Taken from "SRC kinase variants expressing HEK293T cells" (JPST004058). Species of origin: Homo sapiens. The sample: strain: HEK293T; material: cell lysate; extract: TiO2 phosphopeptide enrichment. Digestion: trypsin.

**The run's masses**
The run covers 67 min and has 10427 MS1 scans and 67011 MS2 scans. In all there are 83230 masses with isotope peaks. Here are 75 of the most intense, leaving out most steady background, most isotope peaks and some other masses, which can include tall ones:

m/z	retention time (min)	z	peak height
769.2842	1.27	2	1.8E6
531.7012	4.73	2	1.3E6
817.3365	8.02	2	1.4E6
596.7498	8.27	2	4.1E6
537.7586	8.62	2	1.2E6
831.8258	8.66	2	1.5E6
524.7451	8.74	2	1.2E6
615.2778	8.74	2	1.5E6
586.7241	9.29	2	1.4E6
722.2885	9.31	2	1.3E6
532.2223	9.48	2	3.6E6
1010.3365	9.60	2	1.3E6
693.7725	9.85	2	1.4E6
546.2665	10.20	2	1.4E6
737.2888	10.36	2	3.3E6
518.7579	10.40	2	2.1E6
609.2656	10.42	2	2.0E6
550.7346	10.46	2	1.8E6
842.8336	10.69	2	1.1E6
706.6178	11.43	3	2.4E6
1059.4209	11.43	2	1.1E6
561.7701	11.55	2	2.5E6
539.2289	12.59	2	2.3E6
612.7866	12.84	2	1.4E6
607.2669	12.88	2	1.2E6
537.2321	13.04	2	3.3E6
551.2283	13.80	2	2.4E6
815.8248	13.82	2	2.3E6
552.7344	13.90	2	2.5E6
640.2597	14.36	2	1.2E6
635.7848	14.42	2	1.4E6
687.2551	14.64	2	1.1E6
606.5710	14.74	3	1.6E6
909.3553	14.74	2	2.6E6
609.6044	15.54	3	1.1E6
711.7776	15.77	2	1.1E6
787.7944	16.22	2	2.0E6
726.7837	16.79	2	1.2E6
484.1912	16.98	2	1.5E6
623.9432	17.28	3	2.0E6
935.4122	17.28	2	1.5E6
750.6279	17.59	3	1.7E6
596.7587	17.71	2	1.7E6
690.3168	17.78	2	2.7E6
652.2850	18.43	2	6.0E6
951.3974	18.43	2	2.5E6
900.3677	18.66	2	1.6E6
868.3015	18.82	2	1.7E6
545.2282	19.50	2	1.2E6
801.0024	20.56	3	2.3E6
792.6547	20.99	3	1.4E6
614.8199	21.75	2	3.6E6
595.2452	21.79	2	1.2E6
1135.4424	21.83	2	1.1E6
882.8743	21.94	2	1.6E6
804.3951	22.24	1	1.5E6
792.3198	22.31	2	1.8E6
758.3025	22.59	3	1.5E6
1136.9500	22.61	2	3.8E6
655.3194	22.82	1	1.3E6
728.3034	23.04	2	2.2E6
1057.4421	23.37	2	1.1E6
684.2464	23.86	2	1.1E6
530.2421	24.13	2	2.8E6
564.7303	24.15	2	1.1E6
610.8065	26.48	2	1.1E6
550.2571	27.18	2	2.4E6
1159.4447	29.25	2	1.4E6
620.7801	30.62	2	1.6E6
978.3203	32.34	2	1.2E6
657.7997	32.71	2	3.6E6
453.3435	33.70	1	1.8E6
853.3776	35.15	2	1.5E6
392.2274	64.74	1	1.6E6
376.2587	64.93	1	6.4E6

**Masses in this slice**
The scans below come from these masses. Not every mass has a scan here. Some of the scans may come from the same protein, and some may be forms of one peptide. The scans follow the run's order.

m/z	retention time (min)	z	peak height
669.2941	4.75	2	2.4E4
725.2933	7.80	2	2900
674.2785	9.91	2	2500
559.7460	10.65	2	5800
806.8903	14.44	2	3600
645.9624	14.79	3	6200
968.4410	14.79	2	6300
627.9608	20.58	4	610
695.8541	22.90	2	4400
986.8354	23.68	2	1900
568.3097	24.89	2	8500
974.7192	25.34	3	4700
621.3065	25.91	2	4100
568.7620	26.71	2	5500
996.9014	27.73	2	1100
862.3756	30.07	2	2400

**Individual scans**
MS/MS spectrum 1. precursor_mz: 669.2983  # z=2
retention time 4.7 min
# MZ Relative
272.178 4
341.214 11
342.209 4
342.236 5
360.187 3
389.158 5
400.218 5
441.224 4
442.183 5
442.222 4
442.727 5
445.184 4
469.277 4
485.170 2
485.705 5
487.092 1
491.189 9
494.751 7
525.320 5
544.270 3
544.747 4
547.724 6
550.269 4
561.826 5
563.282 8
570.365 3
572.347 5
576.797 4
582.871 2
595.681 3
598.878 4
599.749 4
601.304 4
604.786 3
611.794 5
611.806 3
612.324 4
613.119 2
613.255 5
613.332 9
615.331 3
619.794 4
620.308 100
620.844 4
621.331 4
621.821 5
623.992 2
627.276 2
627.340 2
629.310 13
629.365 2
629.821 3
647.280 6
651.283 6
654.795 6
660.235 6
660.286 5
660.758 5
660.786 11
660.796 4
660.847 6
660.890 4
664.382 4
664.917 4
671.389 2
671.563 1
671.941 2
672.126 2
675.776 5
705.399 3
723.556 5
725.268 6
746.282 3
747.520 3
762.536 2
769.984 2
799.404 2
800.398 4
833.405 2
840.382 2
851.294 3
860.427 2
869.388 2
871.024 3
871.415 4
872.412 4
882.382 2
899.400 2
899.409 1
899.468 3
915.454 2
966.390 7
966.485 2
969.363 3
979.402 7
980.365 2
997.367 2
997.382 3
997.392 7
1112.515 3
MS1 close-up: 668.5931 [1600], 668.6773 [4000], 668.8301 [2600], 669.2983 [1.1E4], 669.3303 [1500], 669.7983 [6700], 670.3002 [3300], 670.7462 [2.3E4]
Likeliest peptide: RQSS(+79.97)ADGSQPPK
Match probability: 0.85
Also possible: RQS(+79.97)SADGSQPPK, 0.15
Localization is not certain.
Peak assignments for the leading candidate:
341.214: y3
469.277: y4
613.332: y6
799.404: y8
966.390: y9
725.268: b6
997.367: b9
547.724: b10^2
441.224: b4-H3PO4
627.276: b6-H3PO4
851.294: b8-H2O
899.400: b9-H3PO4
980.365: b9-NH3
620.308: prec-H3PO4^2
660.286: prec-H2O^2
660.786: prec-NH3^2

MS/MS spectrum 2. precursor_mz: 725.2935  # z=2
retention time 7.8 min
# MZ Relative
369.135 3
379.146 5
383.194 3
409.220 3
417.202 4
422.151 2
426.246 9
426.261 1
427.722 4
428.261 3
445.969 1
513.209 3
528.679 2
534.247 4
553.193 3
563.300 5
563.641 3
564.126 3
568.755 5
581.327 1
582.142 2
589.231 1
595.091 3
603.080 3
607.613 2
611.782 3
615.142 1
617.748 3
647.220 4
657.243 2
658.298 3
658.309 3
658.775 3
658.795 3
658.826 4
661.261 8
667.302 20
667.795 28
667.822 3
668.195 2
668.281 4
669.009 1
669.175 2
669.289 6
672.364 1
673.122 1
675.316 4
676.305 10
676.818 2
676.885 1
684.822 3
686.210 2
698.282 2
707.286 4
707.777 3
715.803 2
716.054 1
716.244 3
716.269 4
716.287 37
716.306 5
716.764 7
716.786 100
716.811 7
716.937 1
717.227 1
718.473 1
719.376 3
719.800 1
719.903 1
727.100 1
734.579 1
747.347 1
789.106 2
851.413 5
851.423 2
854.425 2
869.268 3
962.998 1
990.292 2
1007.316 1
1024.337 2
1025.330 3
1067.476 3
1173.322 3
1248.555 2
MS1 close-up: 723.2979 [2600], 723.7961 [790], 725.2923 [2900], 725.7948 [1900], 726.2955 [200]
Likeliest peptide: QSS(+79.97)TDSSGGHPGPR
Match probability: 0.95
Peak assignments:
426.246: y4
563.300: y5
851.413: y9
1067.476: y11
534.247: y11^2
617.748: y12^2
661.261: y13^2
686.210: b6
1024.337: b10
409.220: y4-NH3
747.347: y8-NH3
417.202: y9-H2O^2
568.755: y12-H3PO4^2
582.142: b5-NH3
668.195: b6-H2O
669.175: b6-NH3
869.268: b9-H2O
1007.316: b10-NH3
676.305: prec-H3PO4^2
716.287: prec-H2O^2
716.786: prec-NH3^2

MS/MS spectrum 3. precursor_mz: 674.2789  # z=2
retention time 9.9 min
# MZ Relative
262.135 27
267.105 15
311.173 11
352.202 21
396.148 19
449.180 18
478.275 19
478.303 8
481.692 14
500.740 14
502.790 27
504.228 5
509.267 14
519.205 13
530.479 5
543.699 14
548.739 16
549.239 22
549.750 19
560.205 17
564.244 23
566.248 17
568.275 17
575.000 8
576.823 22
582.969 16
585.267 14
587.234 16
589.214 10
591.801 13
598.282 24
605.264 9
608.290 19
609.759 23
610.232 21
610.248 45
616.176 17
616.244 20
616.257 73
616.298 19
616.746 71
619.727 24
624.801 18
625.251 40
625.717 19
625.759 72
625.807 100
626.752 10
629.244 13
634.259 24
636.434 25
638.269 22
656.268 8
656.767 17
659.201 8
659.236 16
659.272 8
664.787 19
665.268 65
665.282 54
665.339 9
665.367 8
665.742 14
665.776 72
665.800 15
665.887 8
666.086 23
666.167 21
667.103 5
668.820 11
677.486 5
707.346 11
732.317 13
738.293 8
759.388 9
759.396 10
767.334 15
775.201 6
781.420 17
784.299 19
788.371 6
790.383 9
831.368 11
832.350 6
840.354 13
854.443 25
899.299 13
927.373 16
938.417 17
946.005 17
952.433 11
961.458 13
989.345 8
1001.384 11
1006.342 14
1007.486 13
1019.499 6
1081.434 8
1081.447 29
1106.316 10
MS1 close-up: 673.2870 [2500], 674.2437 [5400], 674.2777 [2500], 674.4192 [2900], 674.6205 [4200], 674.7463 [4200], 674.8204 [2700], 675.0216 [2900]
Likeliest peptide: EHEADTANMSDK
Match probability: 0.90
Peak assignments:
262.135: y2
665.282: y6
1081.447: y10
609.759: y11^2
267.105: b2
396.148: b3
543.699: b10^2
449.180: b4-H2O
665.268: prec-H2O^2

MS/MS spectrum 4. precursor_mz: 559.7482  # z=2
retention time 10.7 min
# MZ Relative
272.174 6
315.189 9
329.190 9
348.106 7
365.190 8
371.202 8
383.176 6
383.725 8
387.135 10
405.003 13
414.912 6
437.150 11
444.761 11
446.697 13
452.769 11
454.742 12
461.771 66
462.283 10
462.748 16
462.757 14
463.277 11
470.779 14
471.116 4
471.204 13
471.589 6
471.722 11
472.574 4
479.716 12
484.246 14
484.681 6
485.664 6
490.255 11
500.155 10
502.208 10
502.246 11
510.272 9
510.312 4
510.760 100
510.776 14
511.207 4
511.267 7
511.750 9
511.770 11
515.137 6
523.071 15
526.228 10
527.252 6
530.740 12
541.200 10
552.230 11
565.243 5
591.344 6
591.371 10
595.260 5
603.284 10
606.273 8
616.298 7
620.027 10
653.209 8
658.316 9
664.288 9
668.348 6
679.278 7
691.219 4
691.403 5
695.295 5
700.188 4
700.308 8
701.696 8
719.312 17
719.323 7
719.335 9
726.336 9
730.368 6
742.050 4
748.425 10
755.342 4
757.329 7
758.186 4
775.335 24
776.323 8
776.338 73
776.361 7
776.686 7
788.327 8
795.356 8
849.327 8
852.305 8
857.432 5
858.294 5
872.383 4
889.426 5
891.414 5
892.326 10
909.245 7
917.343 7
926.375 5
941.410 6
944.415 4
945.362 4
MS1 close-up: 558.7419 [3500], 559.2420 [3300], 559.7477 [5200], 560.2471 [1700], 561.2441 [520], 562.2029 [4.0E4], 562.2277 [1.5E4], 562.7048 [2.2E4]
Likeliest peptide: S(+79.97)RSIS(+79.97)RPR
Match probability: 0.50
Also possible: S(+79.97)RS(+79.97)ISRPR, 0.30; SRS(+79.97)IS(+79.97)RPR, 0.05
Localization is not certain.
Peak assignments for the leading candidate:
272.174: y2
595.260: y4
691.219: b5
926.375: b7-H2O
510.760: prec-H3PO4^2

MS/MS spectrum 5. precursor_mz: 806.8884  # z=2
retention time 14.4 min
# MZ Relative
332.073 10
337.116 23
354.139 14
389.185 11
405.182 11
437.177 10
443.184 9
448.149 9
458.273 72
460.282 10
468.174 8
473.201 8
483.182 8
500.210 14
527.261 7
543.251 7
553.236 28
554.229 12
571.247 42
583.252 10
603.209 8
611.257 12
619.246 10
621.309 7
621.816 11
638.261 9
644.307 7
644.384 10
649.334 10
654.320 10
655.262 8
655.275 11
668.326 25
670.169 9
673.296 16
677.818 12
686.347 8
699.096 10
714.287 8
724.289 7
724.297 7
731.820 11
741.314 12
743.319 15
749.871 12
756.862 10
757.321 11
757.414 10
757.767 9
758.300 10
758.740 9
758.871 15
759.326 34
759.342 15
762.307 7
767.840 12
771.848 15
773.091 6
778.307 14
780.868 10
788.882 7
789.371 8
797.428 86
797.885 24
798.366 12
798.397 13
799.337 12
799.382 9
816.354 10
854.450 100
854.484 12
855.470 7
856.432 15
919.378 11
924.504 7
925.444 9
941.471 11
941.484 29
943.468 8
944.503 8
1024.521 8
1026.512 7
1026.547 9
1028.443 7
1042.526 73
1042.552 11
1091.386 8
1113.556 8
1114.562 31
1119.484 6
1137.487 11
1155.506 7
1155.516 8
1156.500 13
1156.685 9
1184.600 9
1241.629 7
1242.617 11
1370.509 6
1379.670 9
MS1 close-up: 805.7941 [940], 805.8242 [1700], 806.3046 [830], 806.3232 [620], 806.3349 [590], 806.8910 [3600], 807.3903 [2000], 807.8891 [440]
Likeliest peptide: ENQQATSGPNQPSVR
Match probability: 0.99
Peak assignments:
458.273: y4
797.428: y7
854.450: y8
941.484: y9
1042.526: y10
1113.556: y11
1241.629: y12
621.309: y12^2
500.210: b4
571.247: b5
759.326: b7
816.354: b8
1155.506: b11
1024.521: y10-H2O
354.139: b3-H2O
483.182: b4-NH3
553.236: b5-H2O
554.229: b5-NH3
655.262: b6-NH3
741.314: b7-H2O
1137.487: b11-H2O
543.251: a5
797.885: prec-H2O^2
798.366: prec-NH3^2

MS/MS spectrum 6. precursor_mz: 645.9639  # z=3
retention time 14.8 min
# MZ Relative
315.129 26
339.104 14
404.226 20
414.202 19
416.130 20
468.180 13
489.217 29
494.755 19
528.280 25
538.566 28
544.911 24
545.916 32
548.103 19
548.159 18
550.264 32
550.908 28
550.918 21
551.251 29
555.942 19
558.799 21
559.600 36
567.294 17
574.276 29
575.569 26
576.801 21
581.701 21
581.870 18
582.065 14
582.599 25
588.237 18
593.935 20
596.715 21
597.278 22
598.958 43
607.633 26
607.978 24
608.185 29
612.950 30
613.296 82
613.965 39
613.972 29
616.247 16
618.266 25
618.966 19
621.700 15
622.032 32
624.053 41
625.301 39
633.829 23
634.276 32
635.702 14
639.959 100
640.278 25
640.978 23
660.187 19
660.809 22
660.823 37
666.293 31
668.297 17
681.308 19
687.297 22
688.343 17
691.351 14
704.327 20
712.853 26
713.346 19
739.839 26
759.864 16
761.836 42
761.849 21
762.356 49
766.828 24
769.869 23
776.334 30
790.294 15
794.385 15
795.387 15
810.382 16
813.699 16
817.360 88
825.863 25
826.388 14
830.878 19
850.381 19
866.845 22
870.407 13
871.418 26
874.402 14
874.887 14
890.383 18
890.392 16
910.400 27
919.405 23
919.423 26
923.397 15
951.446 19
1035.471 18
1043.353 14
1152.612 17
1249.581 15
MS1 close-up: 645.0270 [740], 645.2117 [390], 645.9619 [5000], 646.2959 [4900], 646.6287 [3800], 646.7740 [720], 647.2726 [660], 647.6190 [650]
Likeliest peptide: VGEQDSAPTQEKPTS(+79.97)PGK
Match probability: 0.90
Also possible: VGEQDSAPTQEKPT(+79.97)SPGK, 0.05
Localization is not certain.
Peak assignments for the leading candidate:
468.180: y4
666.293: y6
794.385: y7
1249.581: y11
625.301: y11^2
660.809: y12^2
704.327: y13^2
761.849: y14^2
825.863: y15^2
550.918: y15^3
890.392: y16^2
414.202: b4
616.247: b6
687.297: b7
712.853: y14-H3PO4^2
817.360: y15-NH3^2
910.400: y17-NH3^2
613.296: prec-H3PO4^3
639.959: prec-H2O^3
640.278: prec-NH3^3
315.129: int(GEQ)
551.251: y15^3+i
795.387: y7+i

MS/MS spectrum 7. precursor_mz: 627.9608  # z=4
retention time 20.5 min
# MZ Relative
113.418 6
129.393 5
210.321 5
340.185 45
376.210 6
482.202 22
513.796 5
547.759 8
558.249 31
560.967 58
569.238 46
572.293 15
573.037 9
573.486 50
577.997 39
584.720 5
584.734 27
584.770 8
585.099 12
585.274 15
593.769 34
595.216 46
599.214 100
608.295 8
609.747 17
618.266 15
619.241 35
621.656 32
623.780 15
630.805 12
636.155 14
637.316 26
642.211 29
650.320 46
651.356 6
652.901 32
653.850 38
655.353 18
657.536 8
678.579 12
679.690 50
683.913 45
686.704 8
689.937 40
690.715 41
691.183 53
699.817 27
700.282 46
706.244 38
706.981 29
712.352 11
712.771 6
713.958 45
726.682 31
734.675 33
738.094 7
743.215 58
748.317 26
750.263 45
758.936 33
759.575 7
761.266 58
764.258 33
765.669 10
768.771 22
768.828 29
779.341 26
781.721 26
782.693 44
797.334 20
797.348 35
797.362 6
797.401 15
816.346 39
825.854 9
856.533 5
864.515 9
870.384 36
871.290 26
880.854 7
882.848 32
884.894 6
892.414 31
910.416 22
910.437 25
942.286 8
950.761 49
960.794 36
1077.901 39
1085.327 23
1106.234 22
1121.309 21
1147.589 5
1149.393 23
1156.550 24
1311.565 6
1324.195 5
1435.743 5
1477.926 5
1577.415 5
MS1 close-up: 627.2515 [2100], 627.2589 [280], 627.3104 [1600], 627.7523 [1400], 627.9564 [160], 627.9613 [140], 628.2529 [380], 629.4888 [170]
Likeliest peptide: no reliable match

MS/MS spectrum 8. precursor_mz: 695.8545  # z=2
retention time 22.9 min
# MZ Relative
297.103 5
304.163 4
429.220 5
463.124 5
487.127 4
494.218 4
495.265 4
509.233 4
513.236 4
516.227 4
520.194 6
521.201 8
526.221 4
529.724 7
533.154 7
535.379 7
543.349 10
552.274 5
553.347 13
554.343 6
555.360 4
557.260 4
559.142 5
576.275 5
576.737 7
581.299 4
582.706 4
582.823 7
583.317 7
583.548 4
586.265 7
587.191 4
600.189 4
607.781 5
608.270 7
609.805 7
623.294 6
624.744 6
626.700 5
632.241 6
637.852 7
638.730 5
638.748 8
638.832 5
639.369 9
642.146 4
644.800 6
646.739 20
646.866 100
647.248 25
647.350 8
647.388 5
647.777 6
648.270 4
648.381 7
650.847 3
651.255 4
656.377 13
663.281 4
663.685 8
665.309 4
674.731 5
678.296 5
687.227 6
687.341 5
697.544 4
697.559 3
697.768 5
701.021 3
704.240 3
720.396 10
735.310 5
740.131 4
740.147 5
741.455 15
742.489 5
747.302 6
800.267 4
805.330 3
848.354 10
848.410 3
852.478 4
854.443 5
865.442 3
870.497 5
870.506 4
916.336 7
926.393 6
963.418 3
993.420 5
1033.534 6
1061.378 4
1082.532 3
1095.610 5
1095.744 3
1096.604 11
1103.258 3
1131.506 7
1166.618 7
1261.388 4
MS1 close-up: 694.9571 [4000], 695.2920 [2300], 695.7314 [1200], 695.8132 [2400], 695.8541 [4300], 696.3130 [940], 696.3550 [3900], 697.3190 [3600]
Likeliest peptide: KS(+79.97)PQEPTPSVIK
Match probability: 0.99
Peak assignments:
543.349: y5
741.455: y7
870.497: y8
1095.610: y10
747.302: b6
848.354: b7
1131.506: b10
852.478: y8-H2O
582.823: y11-H3PO4^2
623.294: y11-NH3^2
552.274: b5-H3PO4
632.241: b5-H2O
1033.534: b10-H3PO4
557.260: b10-H2O^2
646.866: prec-H3PO4^2
687.341: prec-NH3^2

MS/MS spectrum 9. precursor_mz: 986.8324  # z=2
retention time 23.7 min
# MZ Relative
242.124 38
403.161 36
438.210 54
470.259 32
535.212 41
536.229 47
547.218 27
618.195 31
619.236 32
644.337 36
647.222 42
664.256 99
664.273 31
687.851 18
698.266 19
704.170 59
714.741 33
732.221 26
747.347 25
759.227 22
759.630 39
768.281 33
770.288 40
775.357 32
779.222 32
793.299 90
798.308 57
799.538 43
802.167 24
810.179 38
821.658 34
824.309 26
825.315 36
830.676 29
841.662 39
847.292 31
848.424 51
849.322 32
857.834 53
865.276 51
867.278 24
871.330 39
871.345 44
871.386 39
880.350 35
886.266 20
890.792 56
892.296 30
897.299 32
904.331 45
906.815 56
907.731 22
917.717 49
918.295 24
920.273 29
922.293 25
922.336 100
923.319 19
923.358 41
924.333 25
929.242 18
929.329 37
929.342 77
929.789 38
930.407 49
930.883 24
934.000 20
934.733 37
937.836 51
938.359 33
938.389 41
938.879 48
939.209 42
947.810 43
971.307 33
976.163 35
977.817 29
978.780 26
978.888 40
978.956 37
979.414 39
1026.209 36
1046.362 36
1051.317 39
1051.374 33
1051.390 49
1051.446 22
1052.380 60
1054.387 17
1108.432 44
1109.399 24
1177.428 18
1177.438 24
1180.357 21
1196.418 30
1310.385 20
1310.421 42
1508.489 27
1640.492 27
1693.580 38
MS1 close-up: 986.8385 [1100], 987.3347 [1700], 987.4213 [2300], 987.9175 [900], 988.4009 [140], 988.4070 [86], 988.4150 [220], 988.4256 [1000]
Likeliest peptide: NYAGEEEEEGS(+79.97)GSSEGFD
Match probability: 0.30
Also possible: NYAGEEEEEGSGSS(+79.97)EGFD, 0.25; NYAGEEEEEGSGS(+79.97)SEGFD, 0.15
Localization is not certain.
Peak assignments for the leading candidate:
698.266: y7
865.276: y8
922.293: y9
1051.317: y10
1180.357: y11
535.212: b5
664.256: b6
793.299: b7
922.336: b8
1051.390: b9
824.309: y9-H3PO4
647.222: b6-NH3
904.331: b8-H2O
1177.428: b11-H3PO4
937.836: prec-H3PO4^2
977.817: prec-H2O^2

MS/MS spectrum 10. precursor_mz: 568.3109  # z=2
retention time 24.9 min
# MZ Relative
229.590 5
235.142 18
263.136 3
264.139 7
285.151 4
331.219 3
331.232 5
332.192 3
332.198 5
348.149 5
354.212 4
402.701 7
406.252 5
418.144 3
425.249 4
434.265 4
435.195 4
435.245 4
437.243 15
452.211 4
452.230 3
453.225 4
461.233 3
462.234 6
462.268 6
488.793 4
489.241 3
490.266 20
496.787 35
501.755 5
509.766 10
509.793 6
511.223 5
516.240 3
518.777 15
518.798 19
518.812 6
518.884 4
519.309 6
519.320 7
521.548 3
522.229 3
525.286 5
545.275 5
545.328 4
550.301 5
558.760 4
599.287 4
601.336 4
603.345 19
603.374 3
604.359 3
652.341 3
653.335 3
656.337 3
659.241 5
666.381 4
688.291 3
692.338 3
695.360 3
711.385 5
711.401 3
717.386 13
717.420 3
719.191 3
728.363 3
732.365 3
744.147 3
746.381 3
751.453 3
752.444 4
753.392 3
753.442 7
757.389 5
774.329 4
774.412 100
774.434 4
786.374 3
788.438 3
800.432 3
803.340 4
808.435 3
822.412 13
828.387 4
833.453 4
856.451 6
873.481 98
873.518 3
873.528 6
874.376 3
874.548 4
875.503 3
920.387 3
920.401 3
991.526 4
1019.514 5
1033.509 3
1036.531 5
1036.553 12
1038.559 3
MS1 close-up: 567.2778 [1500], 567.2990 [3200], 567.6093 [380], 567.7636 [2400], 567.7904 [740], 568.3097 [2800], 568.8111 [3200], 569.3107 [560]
Likeliest peptide: VYVGNLGTGAGK
Match probability: 0.99
Peak assignments:
332.192: y4
490.266: y6
603.345: y7
717.386: y8
774.412: y9
873.481: y10
437.243: y10^2
1036.553: y11
518.777: y11^2
263.136: b2
757.389: y9-NH3
856.451: y10-NH3
1019.514: y11-NH3
509.766: y11-H2O^2
516.240: b5-NH3
235.142: a2

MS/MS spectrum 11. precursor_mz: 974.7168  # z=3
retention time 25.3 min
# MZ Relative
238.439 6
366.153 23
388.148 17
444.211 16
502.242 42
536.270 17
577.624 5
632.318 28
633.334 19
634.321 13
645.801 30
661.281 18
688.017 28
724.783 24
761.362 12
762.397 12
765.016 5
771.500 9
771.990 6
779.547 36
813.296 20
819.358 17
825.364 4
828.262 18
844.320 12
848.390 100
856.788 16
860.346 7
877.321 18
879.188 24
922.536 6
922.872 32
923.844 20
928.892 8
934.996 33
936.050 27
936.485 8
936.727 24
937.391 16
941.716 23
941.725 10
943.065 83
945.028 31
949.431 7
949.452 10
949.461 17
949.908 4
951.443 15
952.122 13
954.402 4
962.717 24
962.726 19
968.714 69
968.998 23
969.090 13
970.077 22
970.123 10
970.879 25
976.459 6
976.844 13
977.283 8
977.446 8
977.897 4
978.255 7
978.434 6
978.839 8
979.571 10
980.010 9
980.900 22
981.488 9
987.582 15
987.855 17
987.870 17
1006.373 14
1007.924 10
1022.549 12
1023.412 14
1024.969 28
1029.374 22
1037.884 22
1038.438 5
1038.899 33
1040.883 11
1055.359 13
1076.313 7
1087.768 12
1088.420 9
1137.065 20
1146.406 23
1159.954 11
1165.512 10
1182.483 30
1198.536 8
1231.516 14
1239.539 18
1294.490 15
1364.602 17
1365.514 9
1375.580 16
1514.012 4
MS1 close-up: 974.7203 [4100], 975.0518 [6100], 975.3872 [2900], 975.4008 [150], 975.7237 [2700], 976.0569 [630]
Likeliest peptide: S(+79.97)SSSLGSGSSRDSIS(+79.97)SDSETSEPLSC(+57.02)R
Match probability: 0.15
Also possible: S(+79.97)SSSLGSGSSRDSISS(+79.97)DSETSEPLSC(+57.02)R, 0.15; S(+79.97)SSSLGSGSSRDS(+79.97)ISSDSETSEPLSC(+57.02)R, 0.05; SSSS(+79.97)LGSGSSRDSISS(+79.97)DSETSEPLSC(+57.02)R, 0.05
Localization is not certain.
Peak assignments for the leading candidate:
632.318: y5
761.362: y6
848.390: y7
949.431: y8
1165.512: y10
1037.884: b20^2
1294.490: b25^2
1182.483: y22-NH3^2
1198.536: y23-H3PO4^2
444.211: b5-H3PO4
819.358: b10-H3PO4
645.801: b14-H3PO4^2
813.296: b16-NH3^2
978.839: b19-NH3^2
1029.374: b20-NH3^2
1365.514: b26-H2O^2
968.714: prec-H2O^3

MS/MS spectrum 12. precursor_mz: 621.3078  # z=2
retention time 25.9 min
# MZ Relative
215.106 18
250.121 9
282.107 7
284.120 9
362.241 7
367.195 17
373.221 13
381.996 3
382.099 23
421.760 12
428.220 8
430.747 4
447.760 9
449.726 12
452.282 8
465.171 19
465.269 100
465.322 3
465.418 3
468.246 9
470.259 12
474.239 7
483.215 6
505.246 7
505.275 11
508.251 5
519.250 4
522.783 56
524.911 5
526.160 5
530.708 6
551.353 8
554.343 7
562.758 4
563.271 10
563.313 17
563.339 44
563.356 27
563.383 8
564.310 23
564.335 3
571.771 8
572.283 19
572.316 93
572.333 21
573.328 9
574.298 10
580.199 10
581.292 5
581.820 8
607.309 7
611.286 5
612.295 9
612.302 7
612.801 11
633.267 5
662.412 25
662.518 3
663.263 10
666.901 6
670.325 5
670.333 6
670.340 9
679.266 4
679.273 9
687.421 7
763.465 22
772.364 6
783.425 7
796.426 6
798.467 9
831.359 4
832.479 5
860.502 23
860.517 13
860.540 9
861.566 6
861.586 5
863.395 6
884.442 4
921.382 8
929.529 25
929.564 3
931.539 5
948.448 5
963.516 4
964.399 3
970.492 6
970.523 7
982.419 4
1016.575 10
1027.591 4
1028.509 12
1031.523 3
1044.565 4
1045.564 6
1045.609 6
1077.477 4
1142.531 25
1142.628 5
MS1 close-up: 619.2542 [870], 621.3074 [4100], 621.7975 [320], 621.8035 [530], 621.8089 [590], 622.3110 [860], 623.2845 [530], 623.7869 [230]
Likeliest peptide: VDS(+79.97)PTVTTTLK
Match probability: 0.99
Peak assignments:
563.339: y5
662.412: y6
763.465: y7
860.502: y8
1142.531: y10
571.771: y10^2
215.106: b2
382.099: b3
580.199: b5
679.273: b6
982.419: b9
373.221: y7-H2O^2
421.760: y8-H2O^2
929.529: y9-H3PO4
465.269: y9-H3PO4^2
505.246: y9-H2O^2
1044.565: y10-H3PO4
522.783: y10-H3PO4^2
562.758: y10-H2O^2
284.120: b3-H3PO4
581.292: b6-H3PO4
884.442: b9-H3PO4
964.399: b9-H2O
1077.477: b10-H2O
572.316: prec-H3PO4^2
612.302: prec-H2O^2
612.801: prec-NH3^2

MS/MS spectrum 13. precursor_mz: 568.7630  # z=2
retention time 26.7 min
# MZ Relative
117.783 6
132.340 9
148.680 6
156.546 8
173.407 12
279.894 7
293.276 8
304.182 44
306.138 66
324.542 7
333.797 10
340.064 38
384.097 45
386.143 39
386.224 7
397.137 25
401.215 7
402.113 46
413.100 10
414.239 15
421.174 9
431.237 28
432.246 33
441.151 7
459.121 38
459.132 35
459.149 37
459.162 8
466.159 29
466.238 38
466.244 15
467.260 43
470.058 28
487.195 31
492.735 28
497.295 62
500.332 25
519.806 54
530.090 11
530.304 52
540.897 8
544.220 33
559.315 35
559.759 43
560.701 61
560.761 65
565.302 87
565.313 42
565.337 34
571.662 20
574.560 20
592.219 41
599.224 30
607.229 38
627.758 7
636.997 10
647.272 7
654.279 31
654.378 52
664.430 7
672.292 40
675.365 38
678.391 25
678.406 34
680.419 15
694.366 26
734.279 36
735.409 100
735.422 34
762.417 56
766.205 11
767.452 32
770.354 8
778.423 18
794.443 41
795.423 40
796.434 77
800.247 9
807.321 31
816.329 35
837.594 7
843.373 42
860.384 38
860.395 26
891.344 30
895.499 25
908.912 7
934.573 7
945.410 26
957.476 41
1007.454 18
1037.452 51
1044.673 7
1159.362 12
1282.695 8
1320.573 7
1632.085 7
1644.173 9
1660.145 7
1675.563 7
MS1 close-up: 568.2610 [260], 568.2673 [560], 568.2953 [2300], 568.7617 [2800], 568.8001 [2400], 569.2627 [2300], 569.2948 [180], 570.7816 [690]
Likeliest peptide: GTY(+79.97)GIVYAGR
Match probability: 0.90
Peak assignments:
466.238: y4
565.313: y5
678.391: y6
735.409: y7
402.113: b3
459.132: b4
384.097: b3-H2O
816.329: b7-H2O
559.759: prec-H2O^2

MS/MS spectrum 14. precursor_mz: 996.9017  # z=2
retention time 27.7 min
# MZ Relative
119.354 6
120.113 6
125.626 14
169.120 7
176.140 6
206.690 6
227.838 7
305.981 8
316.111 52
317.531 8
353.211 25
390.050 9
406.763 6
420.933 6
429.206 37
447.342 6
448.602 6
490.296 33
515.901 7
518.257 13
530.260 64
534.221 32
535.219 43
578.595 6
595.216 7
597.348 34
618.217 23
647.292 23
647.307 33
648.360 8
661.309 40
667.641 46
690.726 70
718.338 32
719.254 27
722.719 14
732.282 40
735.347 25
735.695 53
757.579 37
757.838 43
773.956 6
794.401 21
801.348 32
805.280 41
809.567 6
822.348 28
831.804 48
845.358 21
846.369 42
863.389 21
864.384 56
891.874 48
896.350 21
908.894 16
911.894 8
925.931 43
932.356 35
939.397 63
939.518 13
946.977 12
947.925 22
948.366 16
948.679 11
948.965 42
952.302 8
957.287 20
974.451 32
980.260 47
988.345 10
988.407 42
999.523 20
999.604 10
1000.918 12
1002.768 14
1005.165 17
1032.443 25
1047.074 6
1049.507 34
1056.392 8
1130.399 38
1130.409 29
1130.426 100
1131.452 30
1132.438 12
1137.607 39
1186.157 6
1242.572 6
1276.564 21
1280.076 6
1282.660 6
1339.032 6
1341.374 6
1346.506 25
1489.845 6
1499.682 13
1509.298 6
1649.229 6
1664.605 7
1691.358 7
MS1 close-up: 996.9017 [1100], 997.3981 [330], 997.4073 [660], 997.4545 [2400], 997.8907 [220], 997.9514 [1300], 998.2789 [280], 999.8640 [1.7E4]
Likeliest peptide: IAFDAESEPNNSSGS(+79.97)MEK
Match probability: 0.40
Also possible: IAFDAESEPNNSS(+79.97)GSMEK, 0.10; IAFDAESEPNNS(+79.97)SGSMEK, 0.05
Localization is not certain.
Peak assignments for the leading candidate:
805.280: y7
1130.426: y10
1346.506: y12
518.257: b5
647.307: b6
863.389: b8
1032.443: y10-H3PO4
429.206: b4-H2O
845.358: b8-H2O
947.925: prec-H3PO4^2
988.407: prec-NH3^2

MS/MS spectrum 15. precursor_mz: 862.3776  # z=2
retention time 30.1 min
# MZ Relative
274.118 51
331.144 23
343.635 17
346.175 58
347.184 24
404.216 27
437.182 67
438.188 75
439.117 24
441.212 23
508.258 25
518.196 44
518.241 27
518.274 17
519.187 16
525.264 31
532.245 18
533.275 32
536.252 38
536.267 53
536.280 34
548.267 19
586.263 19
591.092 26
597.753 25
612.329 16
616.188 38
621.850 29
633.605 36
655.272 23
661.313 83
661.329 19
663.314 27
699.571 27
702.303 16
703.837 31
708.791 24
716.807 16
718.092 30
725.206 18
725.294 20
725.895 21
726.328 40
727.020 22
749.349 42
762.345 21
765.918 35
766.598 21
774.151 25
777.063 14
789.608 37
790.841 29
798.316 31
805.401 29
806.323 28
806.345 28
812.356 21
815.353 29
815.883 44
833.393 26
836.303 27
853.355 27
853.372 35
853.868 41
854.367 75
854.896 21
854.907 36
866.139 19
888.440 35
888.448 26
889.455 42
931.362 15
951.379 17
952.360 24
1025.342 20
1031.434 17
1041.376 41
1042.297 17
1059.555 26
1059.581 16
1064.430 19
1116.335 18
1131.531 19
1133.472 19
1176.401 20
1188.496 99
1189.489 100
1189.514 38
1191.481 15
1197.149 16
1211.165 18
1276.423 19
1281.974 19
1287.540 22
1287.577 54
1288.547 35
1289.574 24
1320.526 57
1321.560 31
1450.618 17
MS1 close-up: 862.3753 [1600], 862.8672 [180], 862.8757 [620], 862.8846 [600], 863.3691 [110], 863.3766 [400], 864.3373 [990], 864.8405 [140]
Likeliest peptide: LC(+57.02)YVGY(+79.97)NIEQEQK
Match probability: 0.99
Peak assignments:
404.216: y3
661.313: y5
888.440: y7
1188.496: y9
1287.577: y10
1450.618: y11
274.118: b2
437.182: b3
536.252: b4
836.303: b6
1320.526: b10
716.807: y11-H2O^2
518.241: b4-H2O
508.258: a4
853.372: prec-H2O^2
853.868: prec-NH3^2
854.367: prec-NH3^2+i

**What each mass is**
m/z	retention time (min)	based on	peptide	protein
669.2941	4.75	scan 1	RQSS(+79.97)ADGSQPPK (site uncertain)	RBBP5
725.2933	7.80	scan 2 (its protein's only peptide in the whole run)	QSS(+79.97)TDSSGGHPGPR	WWTR1 (rests on one peptide)
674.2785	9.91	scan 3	EHEADTANMSDK	NAA15
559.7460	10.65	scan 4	S(+79.97)RSIS(+79.97)RPR (site uncertain)	SRSF7
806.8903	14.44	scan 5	ENQQATSGPNQPSVR	YBX3
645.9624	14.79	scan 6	VGEQDSAPTQEKPTS(+79.97)PGK (site uncertain)	SORBS1 (or a close relative)
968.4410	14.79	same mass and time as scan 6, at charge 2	VGEQDSAPTQEKPTS(+79.97)PGK (site uncertain)	SORBS1 (or a close relative)
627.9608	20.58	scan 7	unknown	-
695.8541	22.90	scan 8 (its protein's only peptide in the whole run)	KS(+79.97)PQEPTPSVIK	ELK4 (rests on one peptide)
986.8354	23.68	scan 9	NYAGEEEEEGS(+79.97)GSSEGFD (only a guess)	YBX3, if the peptide is right
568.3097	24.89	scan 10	VYVGNLGTGAGK	SRSF7
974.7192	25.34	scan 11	S(+79.97)SSSLGSGSSRDSIS(+79.97)SDSETSEPLSC(+57.02)R (only a guess)	KDM4A, if the peptide is right
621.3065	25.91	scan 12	VDS(+79.97)PTVTTTLK	KLC1 (or a close relative)
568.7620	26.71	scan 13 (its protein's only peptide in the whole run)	GTY(+79.97)GIVYAGR	MAP3K15 (or a close relative) (rests on one peptide)
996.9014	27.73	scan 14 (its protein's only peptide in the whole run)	IAFDAESEPNNSSGS(+79.97)MEK (only a guess)	ELMO1, if the peptide is right (rests on one peptide)
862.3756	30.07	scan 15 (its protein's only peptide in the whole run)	LC(+57.02)YVGY(+79.97)NIEQEQK	ACTR2 (rests on one peptide)

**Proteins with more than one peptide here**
- Scans 4 and 10: 2 peptides of Serine/arginine-rich splicing factor 7 (SRSF7, Q16629). These scans cover residues 13-24 and 200-207 of its 238 residues.